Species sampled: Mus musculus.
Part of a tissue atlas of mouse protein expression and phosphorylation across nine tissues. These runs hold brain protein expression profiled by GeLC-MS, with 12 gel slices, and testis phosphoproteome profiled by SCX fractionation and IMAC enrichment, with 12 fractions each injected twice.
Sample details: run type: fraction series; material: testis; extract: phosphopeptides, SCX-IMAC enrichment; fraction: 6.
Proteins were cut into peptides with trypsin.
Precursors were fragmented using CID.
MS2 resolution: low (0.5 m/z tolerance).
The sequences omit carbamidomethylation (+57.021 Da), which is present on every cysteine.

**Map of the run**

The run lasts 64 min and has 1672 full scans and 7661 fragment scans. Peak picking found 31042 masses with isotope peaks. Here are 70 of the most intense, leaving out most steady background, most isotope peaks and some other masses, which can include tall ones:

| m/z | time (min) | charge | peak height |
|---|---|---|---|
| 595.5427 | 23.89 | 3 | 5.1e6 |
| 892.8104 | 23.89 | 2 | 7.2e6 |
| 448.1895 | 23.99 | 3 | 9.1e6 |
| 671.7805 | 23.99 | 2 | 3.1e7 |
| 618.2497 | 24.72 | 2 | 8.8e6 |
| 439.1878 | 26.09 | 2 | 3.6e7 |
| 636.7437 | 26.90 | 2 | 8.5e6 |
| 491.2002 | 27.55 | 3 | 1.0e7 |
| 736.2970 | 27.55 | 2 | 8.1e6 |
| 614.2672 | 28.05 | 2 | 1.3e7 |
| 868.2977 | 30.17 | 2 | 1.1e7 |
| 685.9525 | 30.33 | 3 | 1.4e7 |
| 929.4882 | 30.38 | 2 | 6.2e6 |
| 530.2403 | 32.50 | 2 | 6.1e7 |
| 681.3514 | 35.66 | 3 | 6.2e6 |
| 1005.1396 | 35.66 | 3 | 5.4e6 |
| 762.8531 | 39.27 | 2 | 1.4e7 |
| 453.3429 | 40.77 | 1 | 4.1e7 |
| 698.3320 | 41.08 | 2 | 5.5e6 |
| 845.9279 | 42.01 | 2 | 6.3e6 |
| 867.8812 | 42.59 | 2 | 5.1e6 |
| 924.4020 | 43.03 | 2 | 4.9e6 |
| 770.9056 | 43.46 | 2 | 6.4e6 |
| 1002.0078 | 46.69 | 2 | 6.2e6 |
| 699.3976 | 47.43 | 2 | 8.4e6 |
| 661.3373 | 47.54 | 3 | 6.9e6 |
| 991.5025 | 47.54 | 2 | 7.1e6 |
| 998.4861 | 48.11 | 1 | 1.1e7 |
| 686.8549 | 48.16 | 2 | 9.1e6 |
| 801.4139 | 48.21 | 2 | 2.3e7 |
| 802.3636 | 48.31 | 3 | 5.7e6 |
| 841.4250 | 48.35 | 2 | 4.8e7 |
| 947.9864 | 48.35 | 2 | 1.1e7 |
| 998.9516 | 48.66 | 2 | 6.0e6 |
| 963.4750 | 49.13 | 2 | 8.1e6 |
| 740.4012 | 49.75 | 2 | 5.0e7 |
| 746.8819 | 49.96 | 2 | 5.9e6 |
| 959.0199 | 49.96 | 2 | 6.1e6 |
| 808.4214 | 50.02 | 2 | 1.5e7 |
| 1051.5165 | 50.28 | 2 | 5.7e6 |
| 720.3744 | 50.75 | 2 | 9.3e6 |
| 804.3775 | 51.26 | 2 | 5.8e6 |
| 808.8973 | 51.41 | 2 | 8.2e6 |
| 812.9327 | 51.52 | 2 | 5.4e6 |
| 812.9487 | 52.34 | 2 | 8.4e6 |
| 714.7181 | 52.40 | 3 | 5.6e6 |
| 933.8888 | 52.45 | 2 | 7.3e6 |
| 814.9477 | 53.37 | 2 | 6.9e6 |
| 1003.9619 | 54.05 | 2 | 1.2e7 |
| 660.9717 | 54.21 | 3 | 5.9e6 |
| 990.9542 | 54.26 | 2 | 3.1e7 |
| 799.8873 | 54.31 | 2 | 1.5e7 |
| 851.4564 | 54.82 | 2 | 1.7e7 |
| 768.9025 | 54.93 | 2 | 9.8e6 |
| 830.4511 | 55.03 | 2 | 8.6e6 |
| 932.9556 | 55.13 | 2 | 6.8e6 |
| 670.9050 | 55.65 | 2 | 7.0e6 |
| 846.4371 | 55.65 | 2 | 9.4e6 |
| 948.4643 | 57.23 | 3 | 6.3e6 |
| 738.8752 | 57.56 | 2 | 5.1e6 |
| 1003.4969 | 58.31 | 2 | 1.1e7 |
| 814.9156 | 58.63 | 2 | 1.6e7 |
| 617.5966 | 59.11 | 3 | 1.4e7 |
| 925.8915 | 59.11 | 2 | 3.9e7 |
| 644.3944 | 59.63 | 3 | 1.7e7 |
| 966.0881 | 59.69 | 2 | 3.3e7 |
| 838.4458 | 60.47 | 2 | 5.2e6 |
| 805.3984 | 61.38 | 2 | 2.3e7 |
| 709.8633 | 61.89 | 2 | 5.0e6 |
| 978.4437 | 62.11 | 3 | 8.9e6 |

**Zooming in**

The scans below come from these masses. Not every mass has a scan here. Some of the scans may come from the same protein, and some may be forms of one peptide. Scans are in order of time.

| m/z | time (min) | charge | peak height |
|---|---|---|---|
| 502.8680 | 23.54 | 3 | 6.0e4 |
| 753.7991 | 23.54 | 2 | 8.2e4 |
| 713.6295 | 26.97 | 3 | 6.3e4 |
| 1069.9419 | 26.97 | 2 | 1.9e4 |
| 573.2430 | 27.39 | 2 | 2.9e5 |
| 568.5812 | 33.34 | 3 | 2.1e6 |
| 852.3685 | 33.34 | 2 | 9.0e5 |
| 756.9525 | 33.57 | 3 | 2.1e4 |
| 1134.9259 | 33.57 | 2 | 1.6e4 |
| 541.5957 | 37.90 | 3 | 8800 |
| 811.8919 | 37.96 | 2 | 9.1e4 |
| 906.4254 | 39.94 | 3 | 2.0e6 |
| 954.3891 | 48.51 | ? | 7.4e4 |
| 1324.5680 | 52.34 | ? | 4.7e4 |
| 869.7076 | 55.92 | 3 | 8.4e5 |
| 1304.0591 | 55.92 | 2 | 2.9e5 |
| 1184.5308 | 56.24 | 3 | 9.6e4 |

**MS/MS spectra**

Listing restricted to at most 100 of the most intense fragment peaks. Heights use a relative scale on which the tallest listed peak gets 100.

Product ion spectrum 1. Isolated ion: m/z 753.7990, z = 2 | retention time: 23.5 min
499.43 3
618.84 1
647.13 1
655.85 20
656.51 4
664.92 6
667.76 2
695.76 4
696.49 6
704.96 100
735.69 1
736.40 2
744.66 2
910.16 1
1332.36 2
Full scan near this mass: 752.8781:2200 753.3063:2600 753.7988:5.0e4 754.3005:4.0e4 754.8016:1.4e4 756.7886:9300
Fragment matches: 499.43 -> y4 | 704.96 -> parent-H3PO4^2+ | 744.66 -> parent-H2O^2+ | 910.16 -> b9-H3PO4 | 1332.36 -> b12
Best candidate: TAMGS(ph)NQAS(ph)PARR
Confidence: 90%
Lower-ranked matches: n/a
Protein: Protein Niban 1 (Niban1, Q3UW53)

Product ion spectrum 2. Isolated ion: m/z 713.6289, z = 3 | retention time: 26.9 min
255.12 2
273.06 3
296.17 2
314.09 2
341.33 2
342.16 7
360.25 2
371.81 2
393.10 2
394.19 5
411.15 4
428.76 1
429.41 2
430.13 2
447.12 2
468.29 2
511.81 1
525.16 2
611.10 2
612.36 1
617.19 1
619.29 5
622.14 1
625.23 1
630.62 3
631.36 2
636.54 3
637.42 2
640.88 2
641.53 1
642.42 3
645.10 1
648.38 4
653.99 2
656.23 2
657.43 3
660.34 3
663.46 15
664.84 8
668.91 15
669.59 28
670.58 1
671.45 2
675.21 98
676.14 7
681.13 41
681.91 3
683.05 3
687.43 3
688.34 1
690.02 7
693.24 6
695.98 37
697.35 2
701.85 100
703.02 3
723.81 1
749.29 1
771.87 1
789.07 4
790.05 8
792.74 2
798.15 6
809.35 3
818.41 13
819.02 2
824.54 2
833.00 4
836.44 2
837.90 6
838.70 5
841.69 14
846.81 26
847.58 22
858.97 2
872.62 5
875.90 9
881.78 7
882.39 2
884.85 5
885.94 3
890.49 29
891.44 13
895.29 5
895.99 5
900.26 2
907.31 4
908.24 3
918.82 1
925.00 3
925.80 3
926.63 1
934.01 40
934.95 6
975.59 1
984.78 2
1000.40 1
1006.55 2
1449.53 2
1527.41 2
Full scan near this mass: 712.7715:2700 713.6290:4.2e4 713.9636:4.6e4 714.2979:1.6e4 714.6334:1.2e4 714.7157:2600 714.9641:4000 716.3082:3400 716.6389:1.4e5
Fragment matches: 255.12 -> b4-H2O | 273.06 -> b4 | 342.16 -> b5-H2O | 619.29 -> y11^2+ | 648.38 -> b9 | 681.13 -> parent-H3PO4^3+ | 790.05 -> y14^2+ | 798.15 -> y16-H3PO4^2+ | 818.41 -> y15^2+ | 841.69 -> y17-H3PO4^2+ | 846.81 -> y16^2+ | 884.85 -> y18-H3PO4^2+ | 890.49 -> y17^2+ | 934.01 -> y18^2+
Best candidate: GGGTSSGGSSS(ph)TNS(ph)LTGSRPPK
Confidence: 40%
Lower-ranked matches: GGGTSSGGSSS(ph)TNSLT(ph)GSRPPK (confidence 20%); GGGTSSGGSSS(ph)TNSLTGS(ph)RPPK (confidence 15%); GGGTSSGGSS(ph)STNS(ph)LTGSRPPK (confidence 5%)
Positional isomers that this scan does not fully resolve.
Protein: Early estrogen-induced gene 1 protein (Eeig1, Q78T81), if the peptide is right

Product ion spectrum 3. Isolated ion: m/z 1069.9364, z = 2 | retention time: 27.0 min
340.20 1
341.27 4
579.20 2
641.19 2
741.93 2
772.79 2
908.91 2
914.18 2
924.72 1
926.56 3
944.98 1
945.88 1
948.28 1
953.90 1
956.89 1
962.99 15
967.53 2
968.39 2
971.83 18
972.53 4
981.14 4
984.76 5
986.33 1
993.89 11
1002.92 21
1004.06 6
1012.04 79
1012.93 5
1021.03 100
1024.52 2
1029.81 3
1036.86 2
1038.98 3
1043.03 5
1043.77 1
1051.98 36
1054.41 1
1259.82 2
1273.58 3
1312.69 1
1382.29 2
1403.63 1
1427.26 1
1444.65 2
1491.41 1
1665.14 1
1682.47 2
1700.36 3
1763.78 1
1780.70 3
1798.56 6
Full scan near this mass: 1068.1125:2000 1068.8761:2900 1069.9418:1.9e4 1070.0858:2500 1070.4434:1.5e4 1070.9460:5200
Fragment matches: 1002.92 -> b12 | 1004.06 -> b12 iso1 | 1021.03 -> parent-H3PO4^2+ | 1700.36 -> b19-H3PO4 | 1798.56 -> b19
Best candidate: GGGTS(ph)SGGSSSTNS(ph)LTGSRPPK
Confidence: 5%
Lower-ranked matches: GGGTSSGGSS(ph)STNS(ph)LTGSRPPK (confidence 5%); GGGTSSGGSSS(ph)TNS(ph)LTGSRPPK (confidence 5%); GGGTSS(ph)GGSSSTNS(ph)LTGSRPPK (confidence 5%)
Positional isomers that this scan does not fully resolve.
Protein: Early estrogen-induced gene 1 protein (Eeig1, Q78T81), if the peptide is right

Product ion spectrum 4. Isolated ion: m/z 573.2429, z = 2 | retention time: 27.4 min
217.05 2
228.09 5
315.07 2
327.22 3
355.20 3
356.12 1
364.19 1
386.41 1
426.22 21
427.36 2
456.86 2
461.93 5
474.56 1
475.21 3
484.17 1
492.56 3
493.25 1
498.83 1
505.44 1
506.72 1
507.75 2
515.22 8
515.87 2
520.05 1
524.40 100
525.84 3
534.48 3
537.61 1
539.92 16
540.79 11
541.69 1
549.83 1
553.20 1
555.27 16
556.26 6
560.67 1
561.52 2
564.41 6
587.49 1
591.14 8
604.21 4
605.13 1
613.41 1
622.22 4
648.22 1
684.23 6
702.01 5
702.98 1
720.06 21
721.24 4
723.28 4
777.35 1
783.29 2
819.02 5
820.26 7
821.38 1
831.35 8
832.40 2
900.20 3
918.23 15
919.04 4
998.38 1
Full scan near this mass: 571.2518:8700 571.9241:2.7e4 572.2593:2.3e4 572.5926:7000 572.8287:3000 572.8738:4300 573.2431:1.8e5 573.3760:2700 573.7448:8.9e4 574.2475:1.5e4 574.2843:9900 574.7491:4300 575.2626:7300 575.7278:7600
Fragment matches: 217.05 -> y2-H3PO4 | 228.09 -> b2 | 315.07 -> y2 | 327.22 -> b3 | 426.22 -> b4 | 427.36 -> b4 iso1 | 461.93 -> y3 | 524.40 -> parent-H3PO4^2+ | 555.27 -> b5 | 556.26 -> b5 iso1 | 591.14 -> y4 | 622.22 -> y5-H3PO4 | 684.23 -> b6 | 702.01 -> y5-H2O | 702.98 -> y5-H2O iso1 | 720.06 -> y5 | 819.02 -> y6 | 820.26 -> y7-H3PO4 | 821.38 -> y7-H3PO4 iso1 | 831.35 -> b7 | 832.40 -> b7 iso1 | 900.20 -> y7-H2O | 918.23 -> y7 | 919.04 -> y7 iso1
Best candidate: VKVVEEM(ox)S(ph)E
Confidence: 99%
Lower-ranked matches: n/a
Protein: H/ACA ribonucleoprotein complex subunit DKC1 (Dkc1, Q9ESX5)

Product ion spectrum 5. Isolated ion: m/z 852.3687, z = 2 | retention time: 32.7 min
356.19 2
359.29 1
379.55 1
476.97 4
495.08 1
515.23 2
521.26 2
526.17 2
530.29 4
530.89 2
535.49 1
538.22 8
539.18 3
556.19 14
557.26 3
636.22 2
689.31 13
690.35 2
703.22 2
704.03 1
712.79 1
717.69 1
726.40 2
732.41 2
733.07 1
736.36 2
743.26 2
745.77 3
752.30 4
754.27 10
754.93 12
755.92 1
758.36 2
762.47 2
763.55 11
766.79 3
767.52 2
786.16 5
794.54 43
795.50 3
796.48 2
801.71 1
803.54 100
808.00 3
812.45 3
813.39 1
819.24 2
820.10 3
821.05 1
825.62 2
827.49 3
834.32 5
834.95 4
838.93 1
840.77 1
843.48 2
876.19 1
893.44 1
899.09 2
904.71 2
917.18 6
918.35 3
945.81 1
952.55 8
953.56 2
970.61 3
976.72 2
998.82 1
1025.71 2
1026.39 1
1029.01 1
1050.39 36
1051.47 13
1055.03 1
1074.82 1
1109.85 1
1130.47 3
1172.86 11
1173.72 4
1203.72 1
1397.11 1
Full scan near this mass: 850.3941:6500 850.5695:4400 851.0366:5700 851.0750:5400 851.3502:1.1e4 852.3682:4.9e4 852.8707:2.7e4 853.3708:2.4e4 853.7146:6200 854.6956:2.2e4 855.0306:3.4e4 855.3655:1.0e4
Fragment matches: 556.19 -> b6-H3PO4 | 557.26 -> b6-H3PO4 iso1 | 636.22 -> b6-H2O | 689.31 -> y6 | 690.35 -> y6 iso1 | 752.30 -> y13^2+ | 758.36 -> y7-H3PO4 | 803.54 -> parent-H3PO4^2+ | 917.18 -> b9-H3PO4 | 918.35 -> b9-H3PO4 iso1 | 952.55 -> y9-H3PO4 | 953.56 -> y9-H3PO4 iso1 | 1050.39 -> y9 | 1051.47 -> y9 iso1
Best candidate: TVGTNT(ph)PPS(ph)PGFGRR
Confidence: 80%
Lower-ranked matches: TVGT(ph)NTPPS(ph)PGFGRR (confidence 20%)
Positional isomers that this scan does not fully resolve.
Protein: Tensin-1 (Tns1, E9Q0S6)

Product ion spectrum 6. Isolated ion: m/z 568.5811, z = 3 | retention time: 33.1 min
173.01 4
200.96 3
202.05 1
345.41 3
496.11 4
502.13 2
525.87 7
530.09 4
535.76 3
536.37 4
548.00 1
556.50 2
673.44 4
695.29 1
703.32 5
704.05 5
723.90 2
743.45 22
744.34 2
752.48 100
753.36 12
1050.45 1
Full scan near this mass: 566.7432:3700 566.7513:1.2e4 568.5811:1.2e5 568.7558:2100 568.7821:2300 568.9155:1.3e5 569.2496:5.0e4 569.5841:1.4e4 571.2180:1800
Fragment matches: 173.01 -> a2 | 200.96 -> b2 | 525.87 -> y9^2+ | 536.37 -> b11-H3PO4^2+ | 673.44 -> y11^2+ | 703.32 -> y13-H3PO4^2+ | 743.45 -> y13-H2O^2+ | 752.48 -> y13^2+ | 1050.45 -> y9
Best candidate: TVGTNT(ph)PPS(ph)PGFGRR
Confidence: 85%
Lower-ranked matches: TVGT(ph)NTPPS(ph)PGFGRR (confidence 5%)
Positional isomers that this scan does not fully resolve.
Protein: Tensin-1 (Tns1, E9Q0S6)

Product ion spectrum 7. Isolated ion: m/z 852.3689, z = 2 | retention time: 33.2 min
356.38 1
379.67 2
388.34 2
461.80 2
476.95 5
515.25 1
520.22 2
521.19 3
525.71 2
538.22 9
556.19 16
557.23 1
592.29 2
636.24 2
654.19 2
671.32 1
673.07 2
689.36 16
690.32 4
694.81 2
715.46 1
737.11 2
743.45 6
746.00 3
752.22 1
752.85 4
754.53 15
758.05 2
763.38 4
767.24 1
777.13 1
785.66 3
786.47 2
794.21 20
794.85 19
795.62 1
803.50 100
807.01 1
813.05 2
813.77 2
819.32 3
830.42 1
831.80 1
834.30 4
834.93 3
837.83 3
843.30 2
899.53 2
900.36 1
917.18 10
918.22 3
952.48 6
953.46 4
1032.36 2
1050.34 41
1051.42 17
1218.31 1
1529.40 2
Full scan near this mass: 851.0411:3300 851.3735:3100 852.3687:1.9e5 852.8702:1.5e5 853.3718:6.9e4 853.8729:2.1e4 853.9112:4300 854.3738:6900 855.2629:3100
Fragment matches: 556.19 -> b6-H3PO4 | 557.23 -> b6-H3PO4 iso1 | 592.29 -> y5 | 654.19 -> b6 | 689.36 -> y6 | 690.32 -> y6 iso1 | 743.45 -> y13-H2O^2+ | 803.50 -> parent-H3PO4^2+ | 843.30 -> parent-H2O^2+ | 917.18 -> b9-H3PO4 | 918.22 -> b9-H3PO4 iso1 | 952.48 -> y9-H3PO4 | 1050.34 -> y9 | 1051.42 -> y9 iso1
Best candidate: TVGTNT(ph)PPS(ph)PGFGRR
Confidence: 75%
Lower-ranked matches: TVGT(ph)NTPPS(ph)PGFGRR (confidence 20%)
Positional isomers that this scan does not fully resolve.
Protein: Tensin-1 (Tns1, E9Q0S6)

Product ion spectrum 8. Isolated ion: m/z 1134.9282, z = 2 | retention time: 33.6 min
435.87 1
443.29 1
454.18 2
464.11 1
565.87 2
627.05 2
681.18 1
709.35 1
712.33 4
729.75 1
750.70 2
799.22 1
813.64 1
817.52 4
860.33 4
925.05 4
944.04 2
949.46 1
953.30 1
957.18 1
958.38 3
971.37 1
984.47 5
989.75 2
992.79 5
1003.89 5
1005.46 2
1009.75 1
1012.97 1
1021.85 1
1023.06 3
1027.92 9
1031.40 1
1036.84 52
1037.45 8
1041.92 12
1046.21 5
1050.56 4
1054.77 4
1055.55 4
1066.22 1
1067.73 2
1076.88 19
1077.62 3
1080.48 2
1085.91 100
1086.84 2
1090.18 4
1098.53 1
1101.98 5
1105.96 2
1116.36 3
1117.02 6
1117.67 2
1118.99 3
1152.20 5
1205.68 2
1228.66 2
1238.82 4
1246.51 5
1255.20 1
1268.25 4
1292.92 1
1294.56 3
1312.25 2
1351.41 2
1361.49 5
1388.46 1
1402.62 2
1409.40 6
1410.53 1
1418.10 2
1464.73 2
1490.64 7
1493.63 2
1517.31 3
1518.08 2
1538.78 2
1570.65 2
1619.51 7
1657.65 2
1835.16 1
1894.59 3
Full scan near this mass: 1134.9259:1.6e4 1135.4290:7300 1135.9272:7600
Fragment matches: 860.33 -> y7 | 925.05 -> b8-H3PO4 | 958.38 -> y15^2+ | 992.79 -> y16-H3PO4^2+ | 1023.06 -> b8 | 1041.92 -> y16^2+ | 1050.56 -> y17-H3PO4^2+ | 1085.91 -> parent-H3PO4^2+ | 1152.20 -> b9 | 1228.66 -> y10-H2O | 1246.51 -> y10 | 1361.49 -> y11 | 1409.40 -> b11 | 1410.53 -> b11 iso1 | 1490.64 -> y12 | 1619.51 -> y13
Best candidate: ADS(ph)ES(ph)EEDEQESEEVRLK
Confidence: 99%
Lower-ranked matches: n/a
Protein: Splicing factor C9orf78 homolog (Q3TQI7)

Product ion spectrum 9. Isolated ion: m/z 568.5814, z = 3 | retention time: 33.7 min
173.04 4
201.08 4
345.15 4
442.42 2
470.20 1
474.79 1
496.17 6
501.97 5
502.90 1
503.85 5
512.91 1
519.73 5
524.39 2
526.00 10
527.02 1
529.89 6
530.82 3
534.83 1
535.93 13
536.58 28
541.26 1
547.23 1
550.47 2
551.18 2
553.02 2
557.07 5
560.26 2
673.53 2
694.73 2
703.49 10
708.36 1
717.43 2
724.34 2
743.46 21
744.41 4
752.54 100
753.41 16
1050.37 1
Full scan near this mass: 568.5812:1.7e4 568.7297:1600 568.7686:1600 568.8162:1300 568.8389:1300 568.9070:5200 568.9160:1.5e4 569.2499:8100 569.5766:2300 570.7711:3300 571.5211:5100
Same precursor as scan 6. Recurring here: scan 6's b2, y9^2+, y11^2+ and y13^2+.
Fragment matches: 173.04 -> a2 | 201.08 -> b2 | 501.97 -> y13^3+ | 526.00 -> y9^2+ | 535.93 -> parent-H3PO4^3+ | 557.07 -> b10^2+ | 673.53 -> y11^2+ | 703.49 -> y13-H3PO4^2+ | 743.46 -> y13-H2O^2+ | 752.54 -> y13^2+
Best candidate: TVGTNT(ph)PPS(ph)PGFGRR
Confidence: 55%
Lower-ranked matches: TVGT(ph)NTPPS(ph)PGFGRR (confidence 30%)
Positional isomers that this scan does not fully resolve.
Protein: Tensin-1 (Tns1, E9Q0S6)

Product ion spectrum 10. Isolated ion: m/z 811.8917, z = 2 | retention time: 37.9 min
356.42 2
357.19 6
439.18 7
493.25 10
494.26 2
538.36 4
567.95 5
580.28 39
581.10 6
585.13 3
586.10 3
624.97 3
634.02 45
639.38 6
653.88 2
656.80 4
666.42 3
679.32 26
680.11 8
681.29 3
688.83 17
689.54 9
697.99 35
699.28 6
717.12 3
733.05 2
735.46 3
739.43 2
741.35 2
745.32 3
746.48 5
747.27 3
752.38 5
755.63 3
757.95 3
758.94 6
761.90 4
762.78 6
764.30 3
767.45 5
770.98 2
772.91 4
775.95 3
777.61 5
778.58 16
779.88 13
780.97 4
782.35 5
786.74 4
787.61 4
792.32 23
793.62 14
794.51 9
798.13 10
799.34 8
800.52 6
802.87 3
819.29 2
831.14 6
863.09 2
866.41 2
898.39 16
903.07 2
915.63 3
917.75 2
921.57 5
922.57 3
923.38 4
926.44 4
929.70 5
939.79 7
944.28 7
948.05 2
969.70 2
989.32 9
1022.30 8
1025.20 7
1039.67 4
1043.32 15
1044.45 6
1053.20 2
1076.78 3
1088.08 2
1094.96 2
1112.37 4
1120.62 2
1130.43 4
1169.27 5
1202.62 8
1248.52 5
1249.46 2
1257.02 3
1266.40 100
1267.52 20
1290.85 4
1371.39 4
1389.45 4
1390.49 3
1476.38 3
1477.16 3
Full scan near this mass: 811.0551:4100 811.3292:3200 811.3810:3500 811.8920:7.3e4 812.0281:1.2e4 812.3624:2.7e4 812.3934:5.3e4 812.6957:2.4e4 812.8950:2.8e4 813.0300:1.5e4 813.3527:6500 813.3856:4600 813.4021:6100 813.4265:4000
Fragment matches: 357.19 -> b3 | 493.25 -> y4 | 494.26 -> y4 iso1 | 580.28 -> y5 | 581.10 -> y5 iso1 | 634.02 -> y11^2+ | 679.32 -> y6 | 688.83 -> y12-H2O^2+ | 697.99 -> y12^2+ | 792.32 -> y7 | 831.14 -> b7 | 944.28 -> b8 | 1022.30 -> y9 | 1043.32 -> b9 | 1044.45 -> b9 iso1 | 1112.37 -> b10-H2O | 1130.43 -> b10 | 1248.52 -> y11-H2O | 1266.40 -> y11 | 1267.52 -> y11 iso1 | 1389.45 -> b12 | 1390.49 -> b12 iso1
Best candidate: LDQPM(ox)TEIVSCVSK
Confidence: 99%
Lower-ranked matches: n/a
Protein: Ubiquitin-like modifier-activating enzyme 1 Y (Uba1y, P31254)

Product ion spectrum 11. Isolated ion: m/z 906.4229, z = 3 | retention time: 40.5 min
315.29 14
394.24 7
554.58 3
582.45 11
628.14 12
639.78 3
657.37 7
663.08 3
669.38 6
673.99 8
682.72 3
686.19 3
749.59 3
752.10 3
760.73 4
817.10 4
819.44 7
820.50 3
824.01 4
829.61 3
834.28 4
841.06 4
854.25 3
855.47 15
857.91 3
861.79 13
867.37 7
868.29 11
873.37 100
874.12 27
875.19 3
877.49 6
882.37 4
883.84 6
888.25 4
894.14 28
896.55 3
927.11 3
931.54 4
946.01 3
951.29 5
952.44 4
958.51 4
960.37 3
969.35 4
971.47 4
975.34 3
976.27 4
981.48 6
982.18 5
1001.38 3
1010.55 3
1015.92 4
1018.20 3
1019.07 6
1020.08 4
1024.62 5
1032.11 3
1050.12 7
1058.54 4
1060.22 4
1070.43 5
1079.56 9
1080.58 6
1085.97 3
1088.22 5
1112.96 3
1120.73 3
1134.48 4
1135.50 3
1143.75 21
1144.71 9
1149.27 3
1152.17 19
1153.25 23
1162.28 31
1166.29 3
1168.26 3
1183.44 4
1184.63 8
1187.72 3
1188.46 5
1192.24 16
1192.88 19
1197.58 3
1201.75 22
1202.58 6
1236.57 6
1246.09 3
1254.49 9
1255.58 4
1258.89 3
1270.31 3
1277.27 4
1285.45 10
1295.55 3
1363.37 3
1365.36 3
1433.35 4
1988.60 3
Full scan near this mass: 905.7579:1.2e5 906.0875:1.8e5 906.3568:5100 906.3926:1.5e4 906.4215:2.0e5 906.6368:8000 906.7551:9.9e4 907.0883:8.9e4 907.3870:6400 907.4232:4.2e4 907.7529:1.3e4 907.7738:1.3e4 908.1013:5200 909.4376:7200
Fragment matches: no ion series assigned
Best candidate: not identified

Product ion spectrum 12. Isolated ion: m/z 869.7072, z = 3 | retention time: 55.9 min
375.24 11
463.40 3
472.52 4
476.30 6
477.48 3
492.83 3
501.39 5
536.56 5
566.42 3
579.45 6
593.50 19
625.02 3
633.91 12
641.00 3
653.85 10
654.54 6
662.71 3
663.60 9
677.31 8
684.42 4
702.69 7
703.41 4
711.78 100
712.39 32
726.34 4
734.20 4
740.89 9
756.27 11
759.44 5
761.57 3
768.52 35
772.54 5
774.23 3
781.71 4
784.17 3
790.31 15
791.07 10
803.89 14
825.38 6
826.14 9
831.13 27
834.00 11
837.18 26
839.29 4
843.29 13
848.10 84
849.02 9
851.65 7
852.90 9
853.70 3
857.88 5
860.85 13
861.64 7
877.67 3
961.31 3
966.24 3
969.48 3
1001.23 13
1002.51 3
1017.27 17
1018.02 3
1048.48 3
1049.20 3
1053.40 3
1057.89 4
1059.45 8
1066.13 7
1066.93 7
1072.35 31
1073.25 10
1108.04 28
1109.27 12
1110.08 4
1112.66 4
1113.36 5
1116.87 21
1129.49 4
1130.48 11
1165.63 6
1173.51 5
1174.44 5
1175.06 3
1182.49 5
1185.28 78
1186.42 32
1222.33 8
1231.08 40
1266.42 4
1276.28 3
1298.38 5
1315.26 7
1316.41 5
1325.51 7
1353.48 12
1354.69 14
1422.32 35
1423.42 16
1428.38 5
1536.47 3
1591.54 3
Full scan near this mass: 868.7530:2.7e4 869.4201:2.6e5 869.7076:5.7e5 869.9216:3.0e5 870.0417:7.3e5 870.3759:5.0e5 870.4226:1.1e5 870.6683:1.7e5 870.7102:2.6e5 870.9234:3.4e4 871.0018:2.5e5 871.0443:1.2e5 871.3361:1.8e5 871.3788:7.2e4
Fragment matches: 375.24 -> y3 | 476.30 -> y4 | 593.50 -> b10^2+ | 641.00 -> b5 | 662.71 -> y12-H3PO4^2+ | 663.60 -> y11^2+ | 711.78 -> y12^2+ | 740.89 -> b13-H3PO4^2+ | 756.27 -> b6 | 768.52 -> y13^2+ | 784.17 -> b14-H3PO4^2+ | 790.31 -> b13^2+ | 803.89 -> y14^2+ | 826.14 -> y7-NH3 | 834.00 -> b15-H3PO4^2+ | 837.18 -> parent-H3PO4^3+ | 843.29 -> y7 | 860.85 -> y15-NH3^2+ or y15-H2O^2+ | 966.24 -> b16^2+ | 1001.23 -> b8 | 1017.27 -> b18-H3PO4^2+ | 1048.48 -> y18^2+ | 1072.35 -> b9 | 1073.25 -> b9 iso1 | 1108.04 -> b19-H2O^2+ | 1116.87 -> b19^2+ | 1129.49 -> y20-H3PO4^2+ | 1185.28 -> b10 | 1186.42 -> b10 iso1 | 1231.08 -> b21^2+ | 1325.51 -> y11 | 1422.32 -> y12 | 1423.42 -> y12 iso1
Best candidate: HNLFEDNMALPS(ph)ESVS(ph)SLTDLK
Confidence: 55%
Lower-ranked matches: HNLFEDNMALPS(ph)ESVSS(ph)LTDLK (confidence 20%); HNLFEDNMALPSES(ph)VS(ph)SLTDLK (confidence 15%); HNLFEDNMALPSES(ph)VSS(ph)LTDLK (confidence 5%)
Positional isomers that this scan does not fully resolve.
Protein: Protein Niban 1 (Niban1, Q3UW53)

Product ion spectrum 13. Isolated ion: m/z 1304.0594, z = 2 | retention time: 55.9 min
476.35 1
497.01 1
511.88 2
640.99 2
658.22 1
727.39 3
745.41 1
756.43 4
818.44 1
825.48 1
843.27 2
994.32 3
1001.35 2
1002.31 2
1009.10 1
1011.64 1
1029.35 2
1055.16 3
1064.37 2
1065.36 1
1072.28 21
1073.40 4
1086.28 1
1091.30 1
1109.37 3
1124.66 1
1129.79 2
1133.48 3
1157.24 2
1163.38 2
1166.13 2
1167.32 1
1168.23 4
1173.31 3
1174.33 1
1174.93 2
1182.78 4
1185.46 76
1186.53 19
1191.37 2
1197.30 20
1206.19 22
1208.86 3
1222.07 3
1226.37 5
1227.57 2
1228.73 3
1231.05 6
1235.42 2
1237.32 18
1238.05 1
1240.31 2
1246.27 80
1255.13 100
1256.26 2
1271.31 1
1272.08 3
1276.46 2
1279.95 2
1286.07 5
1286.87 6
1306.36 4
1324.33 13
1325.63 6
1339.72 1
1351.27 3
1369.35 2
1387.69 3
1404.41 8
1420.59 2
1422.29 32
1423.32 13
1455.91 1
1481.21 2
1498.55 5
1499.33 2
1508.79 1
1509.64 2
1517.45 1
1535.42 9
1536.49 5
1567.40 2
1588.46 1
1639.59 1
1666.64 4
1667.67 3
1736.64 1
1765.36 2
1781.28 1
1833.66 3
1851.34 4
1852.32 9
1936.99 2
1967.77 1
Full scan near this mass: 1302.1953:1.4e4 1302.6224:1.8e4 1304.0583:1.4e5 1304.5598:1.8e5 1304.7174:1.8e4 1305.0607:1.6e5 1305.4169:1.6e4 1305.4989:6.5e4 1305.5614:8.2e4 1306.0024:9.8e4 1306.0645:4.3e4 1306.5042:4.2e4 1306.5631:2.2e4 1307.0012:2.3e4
Fragment matches: 745.41 -> y7-H3PO4 | 756.43 -> b6 | 1001.35 -> b8 | 1055.16 -> b9-NH3 | 1072.28 -> b9 | 1073.40 -> b9 iso1 | 1109.37 -> y9 | 1168.23 -> b10-NH3 | 1185.46 -> b10 | 1186.53 -> b10 iso1 | 1255.13 -> parent-H3PO4^2+ | 1324.33 -> y12-H3PO4 | 1325.63 -> y11 | 1369.35 -> b12 | 1404.41 -> y12-H2O | 1422.29 -> y12 | 1423.32 -> y12 iso1 | 1498.55 -> b13 | 1535.42 -> y13 | 1536.49 -> y13 iso1 | 1567.40 -> b14-H3PO4 | 1639.59 -> y15-H3PO4 | 1666.64 -> b15-H3PO4 | 1667.67 -> b15-H3PO4 iso1
Best candidate: HNLFEDNMALPSES(ph)VS(ph)SLTDLK
Confidence: 65%
Lower-ranked matches: HNLFEDNMALPSES(ph)VSS(ph)LTDLK (confidence 20%); HNLFEDNMALPSES(ph)VSSLT(ph)DLK (confidence 5%)
Positional isomers that this scan does not fully resolve.
Protein: Protein Niban 1 (Niban1, Q3UW53)

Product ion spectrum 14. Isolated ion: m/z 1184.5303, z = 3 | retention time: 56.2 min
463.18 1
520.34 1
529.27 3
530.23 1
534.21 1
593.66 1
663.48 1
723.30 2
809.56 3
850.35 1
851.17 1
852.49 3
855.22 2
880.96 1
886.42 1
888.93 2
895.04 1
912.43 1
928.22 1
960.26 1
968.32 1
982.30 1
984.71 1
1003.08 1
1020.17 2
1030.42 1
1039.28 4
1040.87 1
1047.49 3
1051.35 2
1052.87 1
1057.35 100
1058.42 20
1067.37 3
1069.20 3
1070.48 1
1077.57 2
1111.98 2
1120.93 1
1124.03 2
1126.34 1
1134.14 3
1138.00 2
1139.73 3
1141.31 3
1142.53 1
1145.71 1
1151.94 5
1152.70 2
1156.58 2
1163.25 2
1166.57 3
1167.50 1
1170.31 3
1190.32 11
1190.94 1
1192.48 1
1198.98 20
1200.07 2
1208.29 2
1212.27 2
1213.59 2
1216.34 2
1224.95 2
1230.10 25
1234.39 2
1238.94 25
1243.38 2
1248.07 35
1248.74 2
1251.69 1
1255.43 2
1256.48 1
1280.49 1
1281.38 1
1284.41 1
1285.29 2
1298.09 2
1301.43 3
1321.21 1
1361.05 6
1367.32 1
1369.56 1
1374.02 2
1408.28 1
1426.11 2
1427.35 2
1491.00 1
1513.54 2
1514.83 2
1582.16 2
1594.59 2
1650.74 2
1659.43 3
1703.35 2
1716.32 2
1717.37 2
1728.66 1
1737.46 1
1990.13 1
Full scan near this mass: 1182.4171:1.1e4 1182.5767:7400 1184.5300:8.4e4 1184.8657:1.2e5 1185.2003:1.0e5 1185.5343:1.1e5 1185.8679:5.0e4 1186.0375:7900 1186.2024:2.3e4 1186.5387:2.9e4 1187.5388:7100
Fragment matches: 529.27 -> y10^2+ | 888.93 -> b17-H3PO4^2+ | 1047.49 -> b20-H3PO4^2+ | 1057.35 -> y10 | 1058.42 -> y10 iso1 | 1170.31 -> b21^2+ | 1190.32 -> b22-NH3^2+ | 1198.98 -> b23-H3PO4^2+ or b22^2+ | 1238.94 -> b23-H2O^2+ | 1248.07 -> b23^2+ | 1301.43 -> y24^2+ | 1513.54 -> b14
Best candidate: KVSGPDS(ph)SLDSSWSPTYSVMFGVPPGPTNEMSK
Confidence: 20%
Lower-ranked matches: KVS(ph)GPDSSLDSSWSPTYSVMFGVPPGPTNEMSK (confidence 20%); KVSGPDSS(ph)LDSSWSPTYSVMFGVPPGPTNEMSK (confidence 20%); KVSGPDSSLDSSWS(ph)PTYSVMFGVPPGPTNEMSK (confidence 15%)
Positional isomers that this scan does not fully resolve.
Protein: Ubiquitin-like modifier-activating enzyme 1 Y (Uba1y, P31254), if the peptide is right

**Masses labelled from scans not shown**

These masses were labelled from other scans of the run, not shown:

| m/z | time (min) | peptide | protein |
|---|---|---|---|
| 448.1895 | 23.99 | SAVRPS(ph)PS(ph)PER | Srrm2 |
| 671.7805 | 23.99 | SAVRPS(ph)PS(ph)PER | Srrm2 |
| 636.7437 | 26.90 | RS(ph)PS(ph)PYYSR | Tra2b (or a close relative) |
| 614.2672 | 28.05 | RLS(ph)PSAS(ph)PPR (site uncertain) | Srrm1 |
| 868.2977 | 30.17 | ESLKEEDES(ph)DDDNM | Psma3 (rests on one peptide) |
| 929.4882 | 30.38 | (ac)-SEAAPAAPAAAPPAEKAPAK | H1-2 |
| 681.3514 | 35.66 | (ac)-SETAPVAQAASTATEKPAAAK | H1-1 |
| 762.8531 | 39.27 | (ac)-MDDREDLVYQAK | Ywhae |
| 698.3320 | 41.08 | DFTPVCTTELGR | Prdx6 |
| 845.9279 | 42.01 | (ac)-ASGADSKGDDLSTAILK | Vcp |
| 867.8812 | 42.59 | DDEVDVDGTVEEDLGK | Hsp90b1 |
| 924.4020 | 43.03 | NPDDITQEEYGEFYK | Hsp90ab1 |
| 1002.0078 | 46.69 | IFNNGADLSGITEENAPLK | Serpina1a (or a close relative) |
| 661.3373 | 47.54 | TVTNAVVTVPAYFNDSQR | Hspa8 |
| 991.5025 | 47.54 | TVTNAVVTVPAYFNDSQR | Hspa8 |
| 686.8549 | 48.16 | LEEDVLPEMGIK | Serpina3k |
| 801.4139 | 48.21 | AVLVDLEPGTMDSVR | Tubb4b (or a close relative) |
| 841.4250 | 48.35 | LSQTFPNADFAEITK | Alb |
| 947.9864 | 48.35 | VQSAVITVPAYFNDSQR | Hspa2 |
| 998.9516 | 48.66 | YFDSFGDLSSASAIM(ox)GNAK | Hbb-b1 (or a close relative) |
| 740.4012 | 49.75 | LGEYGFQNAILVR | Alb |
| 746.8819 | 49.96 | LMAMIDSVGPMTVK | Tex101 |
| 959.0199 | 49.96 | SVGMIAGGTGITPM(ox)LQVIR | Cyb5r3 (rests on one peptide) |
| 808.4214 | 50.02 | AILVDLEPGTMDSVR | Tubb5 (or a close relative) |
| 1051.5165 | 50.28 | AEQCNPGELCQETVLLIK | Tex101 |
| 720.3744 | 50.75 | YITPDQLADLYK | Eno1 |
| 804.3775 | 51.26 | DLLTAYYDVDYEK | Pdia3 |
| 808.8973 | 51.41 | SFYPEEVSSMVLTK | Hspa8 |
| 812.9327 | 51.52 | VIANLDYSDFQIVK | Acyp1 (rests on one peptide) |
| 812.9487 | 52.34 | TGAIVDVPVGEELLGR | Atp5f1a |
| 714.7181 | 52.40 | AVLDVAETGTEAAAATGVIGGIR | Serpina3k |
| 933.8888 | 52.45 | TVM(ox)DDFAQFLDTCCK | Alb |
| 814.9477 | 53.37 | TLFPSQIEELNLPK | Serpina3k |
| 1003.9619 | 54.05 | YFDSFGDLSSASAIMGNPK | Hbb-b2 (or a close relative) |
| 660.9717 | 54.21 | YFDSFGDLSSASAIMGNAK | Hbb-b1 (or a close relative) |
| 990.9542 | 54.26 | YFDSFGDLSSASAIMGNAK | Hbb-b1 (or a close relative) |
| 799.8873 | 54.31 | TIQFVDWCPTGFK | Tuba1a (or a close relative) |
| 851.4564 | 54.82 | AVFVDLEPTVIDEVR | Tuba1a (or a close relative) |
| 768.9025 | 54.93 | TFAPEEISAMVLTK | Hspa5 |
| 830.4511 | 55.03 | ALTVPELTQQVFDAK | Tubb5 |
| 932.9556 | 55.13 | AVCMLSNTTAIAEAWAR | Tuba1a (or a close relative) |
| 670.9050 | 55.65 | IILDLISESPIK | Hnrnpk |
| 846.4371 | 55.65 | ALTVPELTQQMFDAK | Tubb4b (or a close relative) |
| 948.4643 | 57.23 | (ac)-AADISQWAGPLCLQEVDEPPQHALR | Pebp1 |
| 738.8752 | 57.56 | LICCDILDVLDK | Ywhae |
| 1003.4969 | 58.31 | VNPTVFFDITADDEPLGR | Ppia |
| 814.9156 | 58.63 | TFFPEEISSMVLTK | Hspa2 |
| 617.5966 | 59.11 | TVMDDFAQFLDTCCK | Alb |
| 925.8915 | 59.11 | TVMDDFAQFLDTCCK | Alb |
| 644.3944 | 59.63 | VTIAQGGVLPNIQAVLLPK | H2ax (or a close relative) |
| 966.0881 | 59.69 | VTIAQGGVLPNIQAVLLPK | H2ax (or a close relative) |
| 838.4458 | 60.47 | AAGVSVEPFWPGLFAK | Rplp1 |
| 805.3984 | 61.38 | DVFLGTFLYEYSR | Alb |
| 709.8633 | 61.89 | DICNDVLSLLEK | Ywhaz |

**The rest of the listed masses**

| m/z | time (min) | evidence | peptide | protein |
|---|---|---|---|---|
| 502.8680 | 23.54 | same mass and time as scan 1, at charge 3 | TAMGS(ph)NQAS(ph)PARR | Niban1 |
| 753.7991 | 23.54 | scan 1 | TAMGS(ph)NQAS(ph)PARR | Niban1 |
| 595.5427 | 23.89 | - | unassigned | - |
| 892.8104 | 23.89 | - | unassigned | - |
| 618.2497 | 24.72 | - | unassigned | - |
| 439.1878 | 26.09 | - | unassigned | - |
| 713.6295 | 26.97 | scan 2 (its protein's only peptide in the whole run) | GGGTSSGGSSS(ph)TNS(ph)LTGSRPPK (only a guess) | Eeig1, if the peptide is right (rests on one peptide) |
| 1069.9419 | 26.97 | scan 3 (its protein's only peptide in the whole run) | GGGTS(ph)SGGSSSTNS(ph)LTGSRPPK (only a guess) | Eeig1, if the peptide is right (rests on one peptide) |
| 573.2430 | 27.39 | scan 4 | VKVVEEM(ox)S(ph)E | Dkc1 |
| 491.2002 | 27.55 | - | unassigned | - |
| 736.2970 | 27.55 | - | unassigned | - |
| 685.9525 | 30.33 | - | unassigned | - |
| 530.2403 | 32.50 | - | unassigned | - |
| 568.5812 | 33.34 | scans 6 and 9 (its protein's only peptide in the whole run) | TVGTNT(ph)PPS(ph)PGFGRR (site uncertain) | Tns1 (rests on one peptide) |
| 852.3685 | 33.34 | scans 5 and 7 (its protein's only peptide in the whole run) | TVGTNT(ph)PPS(ph)PGFGRR (site uncertain) | Tns1 (rests on one peptide) |
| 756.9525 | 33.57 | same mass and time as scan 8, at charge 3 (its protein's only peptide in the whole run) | ADS(ph)ES(ph)EEDEQESEEVRLK | Splicing factor C9orf78 homolog (Q3TQI7) (rests on one peptide) |
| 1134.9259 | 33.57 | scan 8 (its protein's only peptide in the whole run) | ADS(ph)ES(ph)EEDEQESEEVRLK | Splicing factor C9orf78 homolog (Q3TQI7) (rests on one peptide) |
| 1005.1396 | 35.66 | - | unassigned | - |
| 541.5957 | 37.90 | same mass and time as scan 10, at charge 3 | LDQPM(ox)TEIVSCVSK | Uba1y |
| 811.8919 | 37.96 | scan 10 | LDQPM(ox)TEIVSCVSK | Uba1y |
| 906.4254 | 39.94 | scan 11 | unassigned | - |
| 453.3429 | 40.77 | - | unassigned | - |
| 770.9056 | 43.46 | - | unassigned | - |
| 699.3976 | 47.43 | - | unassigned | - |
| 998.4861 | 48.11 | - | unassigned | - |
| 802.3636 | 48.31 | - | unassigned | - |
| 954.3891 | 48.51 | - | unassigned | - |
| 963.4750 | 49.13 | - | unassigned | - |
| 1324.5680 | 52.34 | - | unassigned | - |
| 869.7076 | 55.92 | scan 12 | HNLFEDNMALPS(ph)ESVS(ph)SLTDLK (site uncertain) | Niban1 |
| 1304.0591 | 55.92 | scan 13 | HNLFEDNMALPSES(ph)VS(ph)SLTDLK (site uncertain) | Niban1 |
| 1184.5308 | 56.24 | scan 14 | KVSGPDS(ph)SLDSSWSPTYSVMFGVPPGPTNEMSK (only a guess) | Uba1y, if the peptide is right |
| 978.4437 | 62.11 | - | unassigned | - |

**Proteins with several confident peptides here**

- Scans 1, 12 and 13: 2 peptides of Protein Niban 1 (Niban1, Q3UW53). These scans cover residues 565-599 of its 926 residues.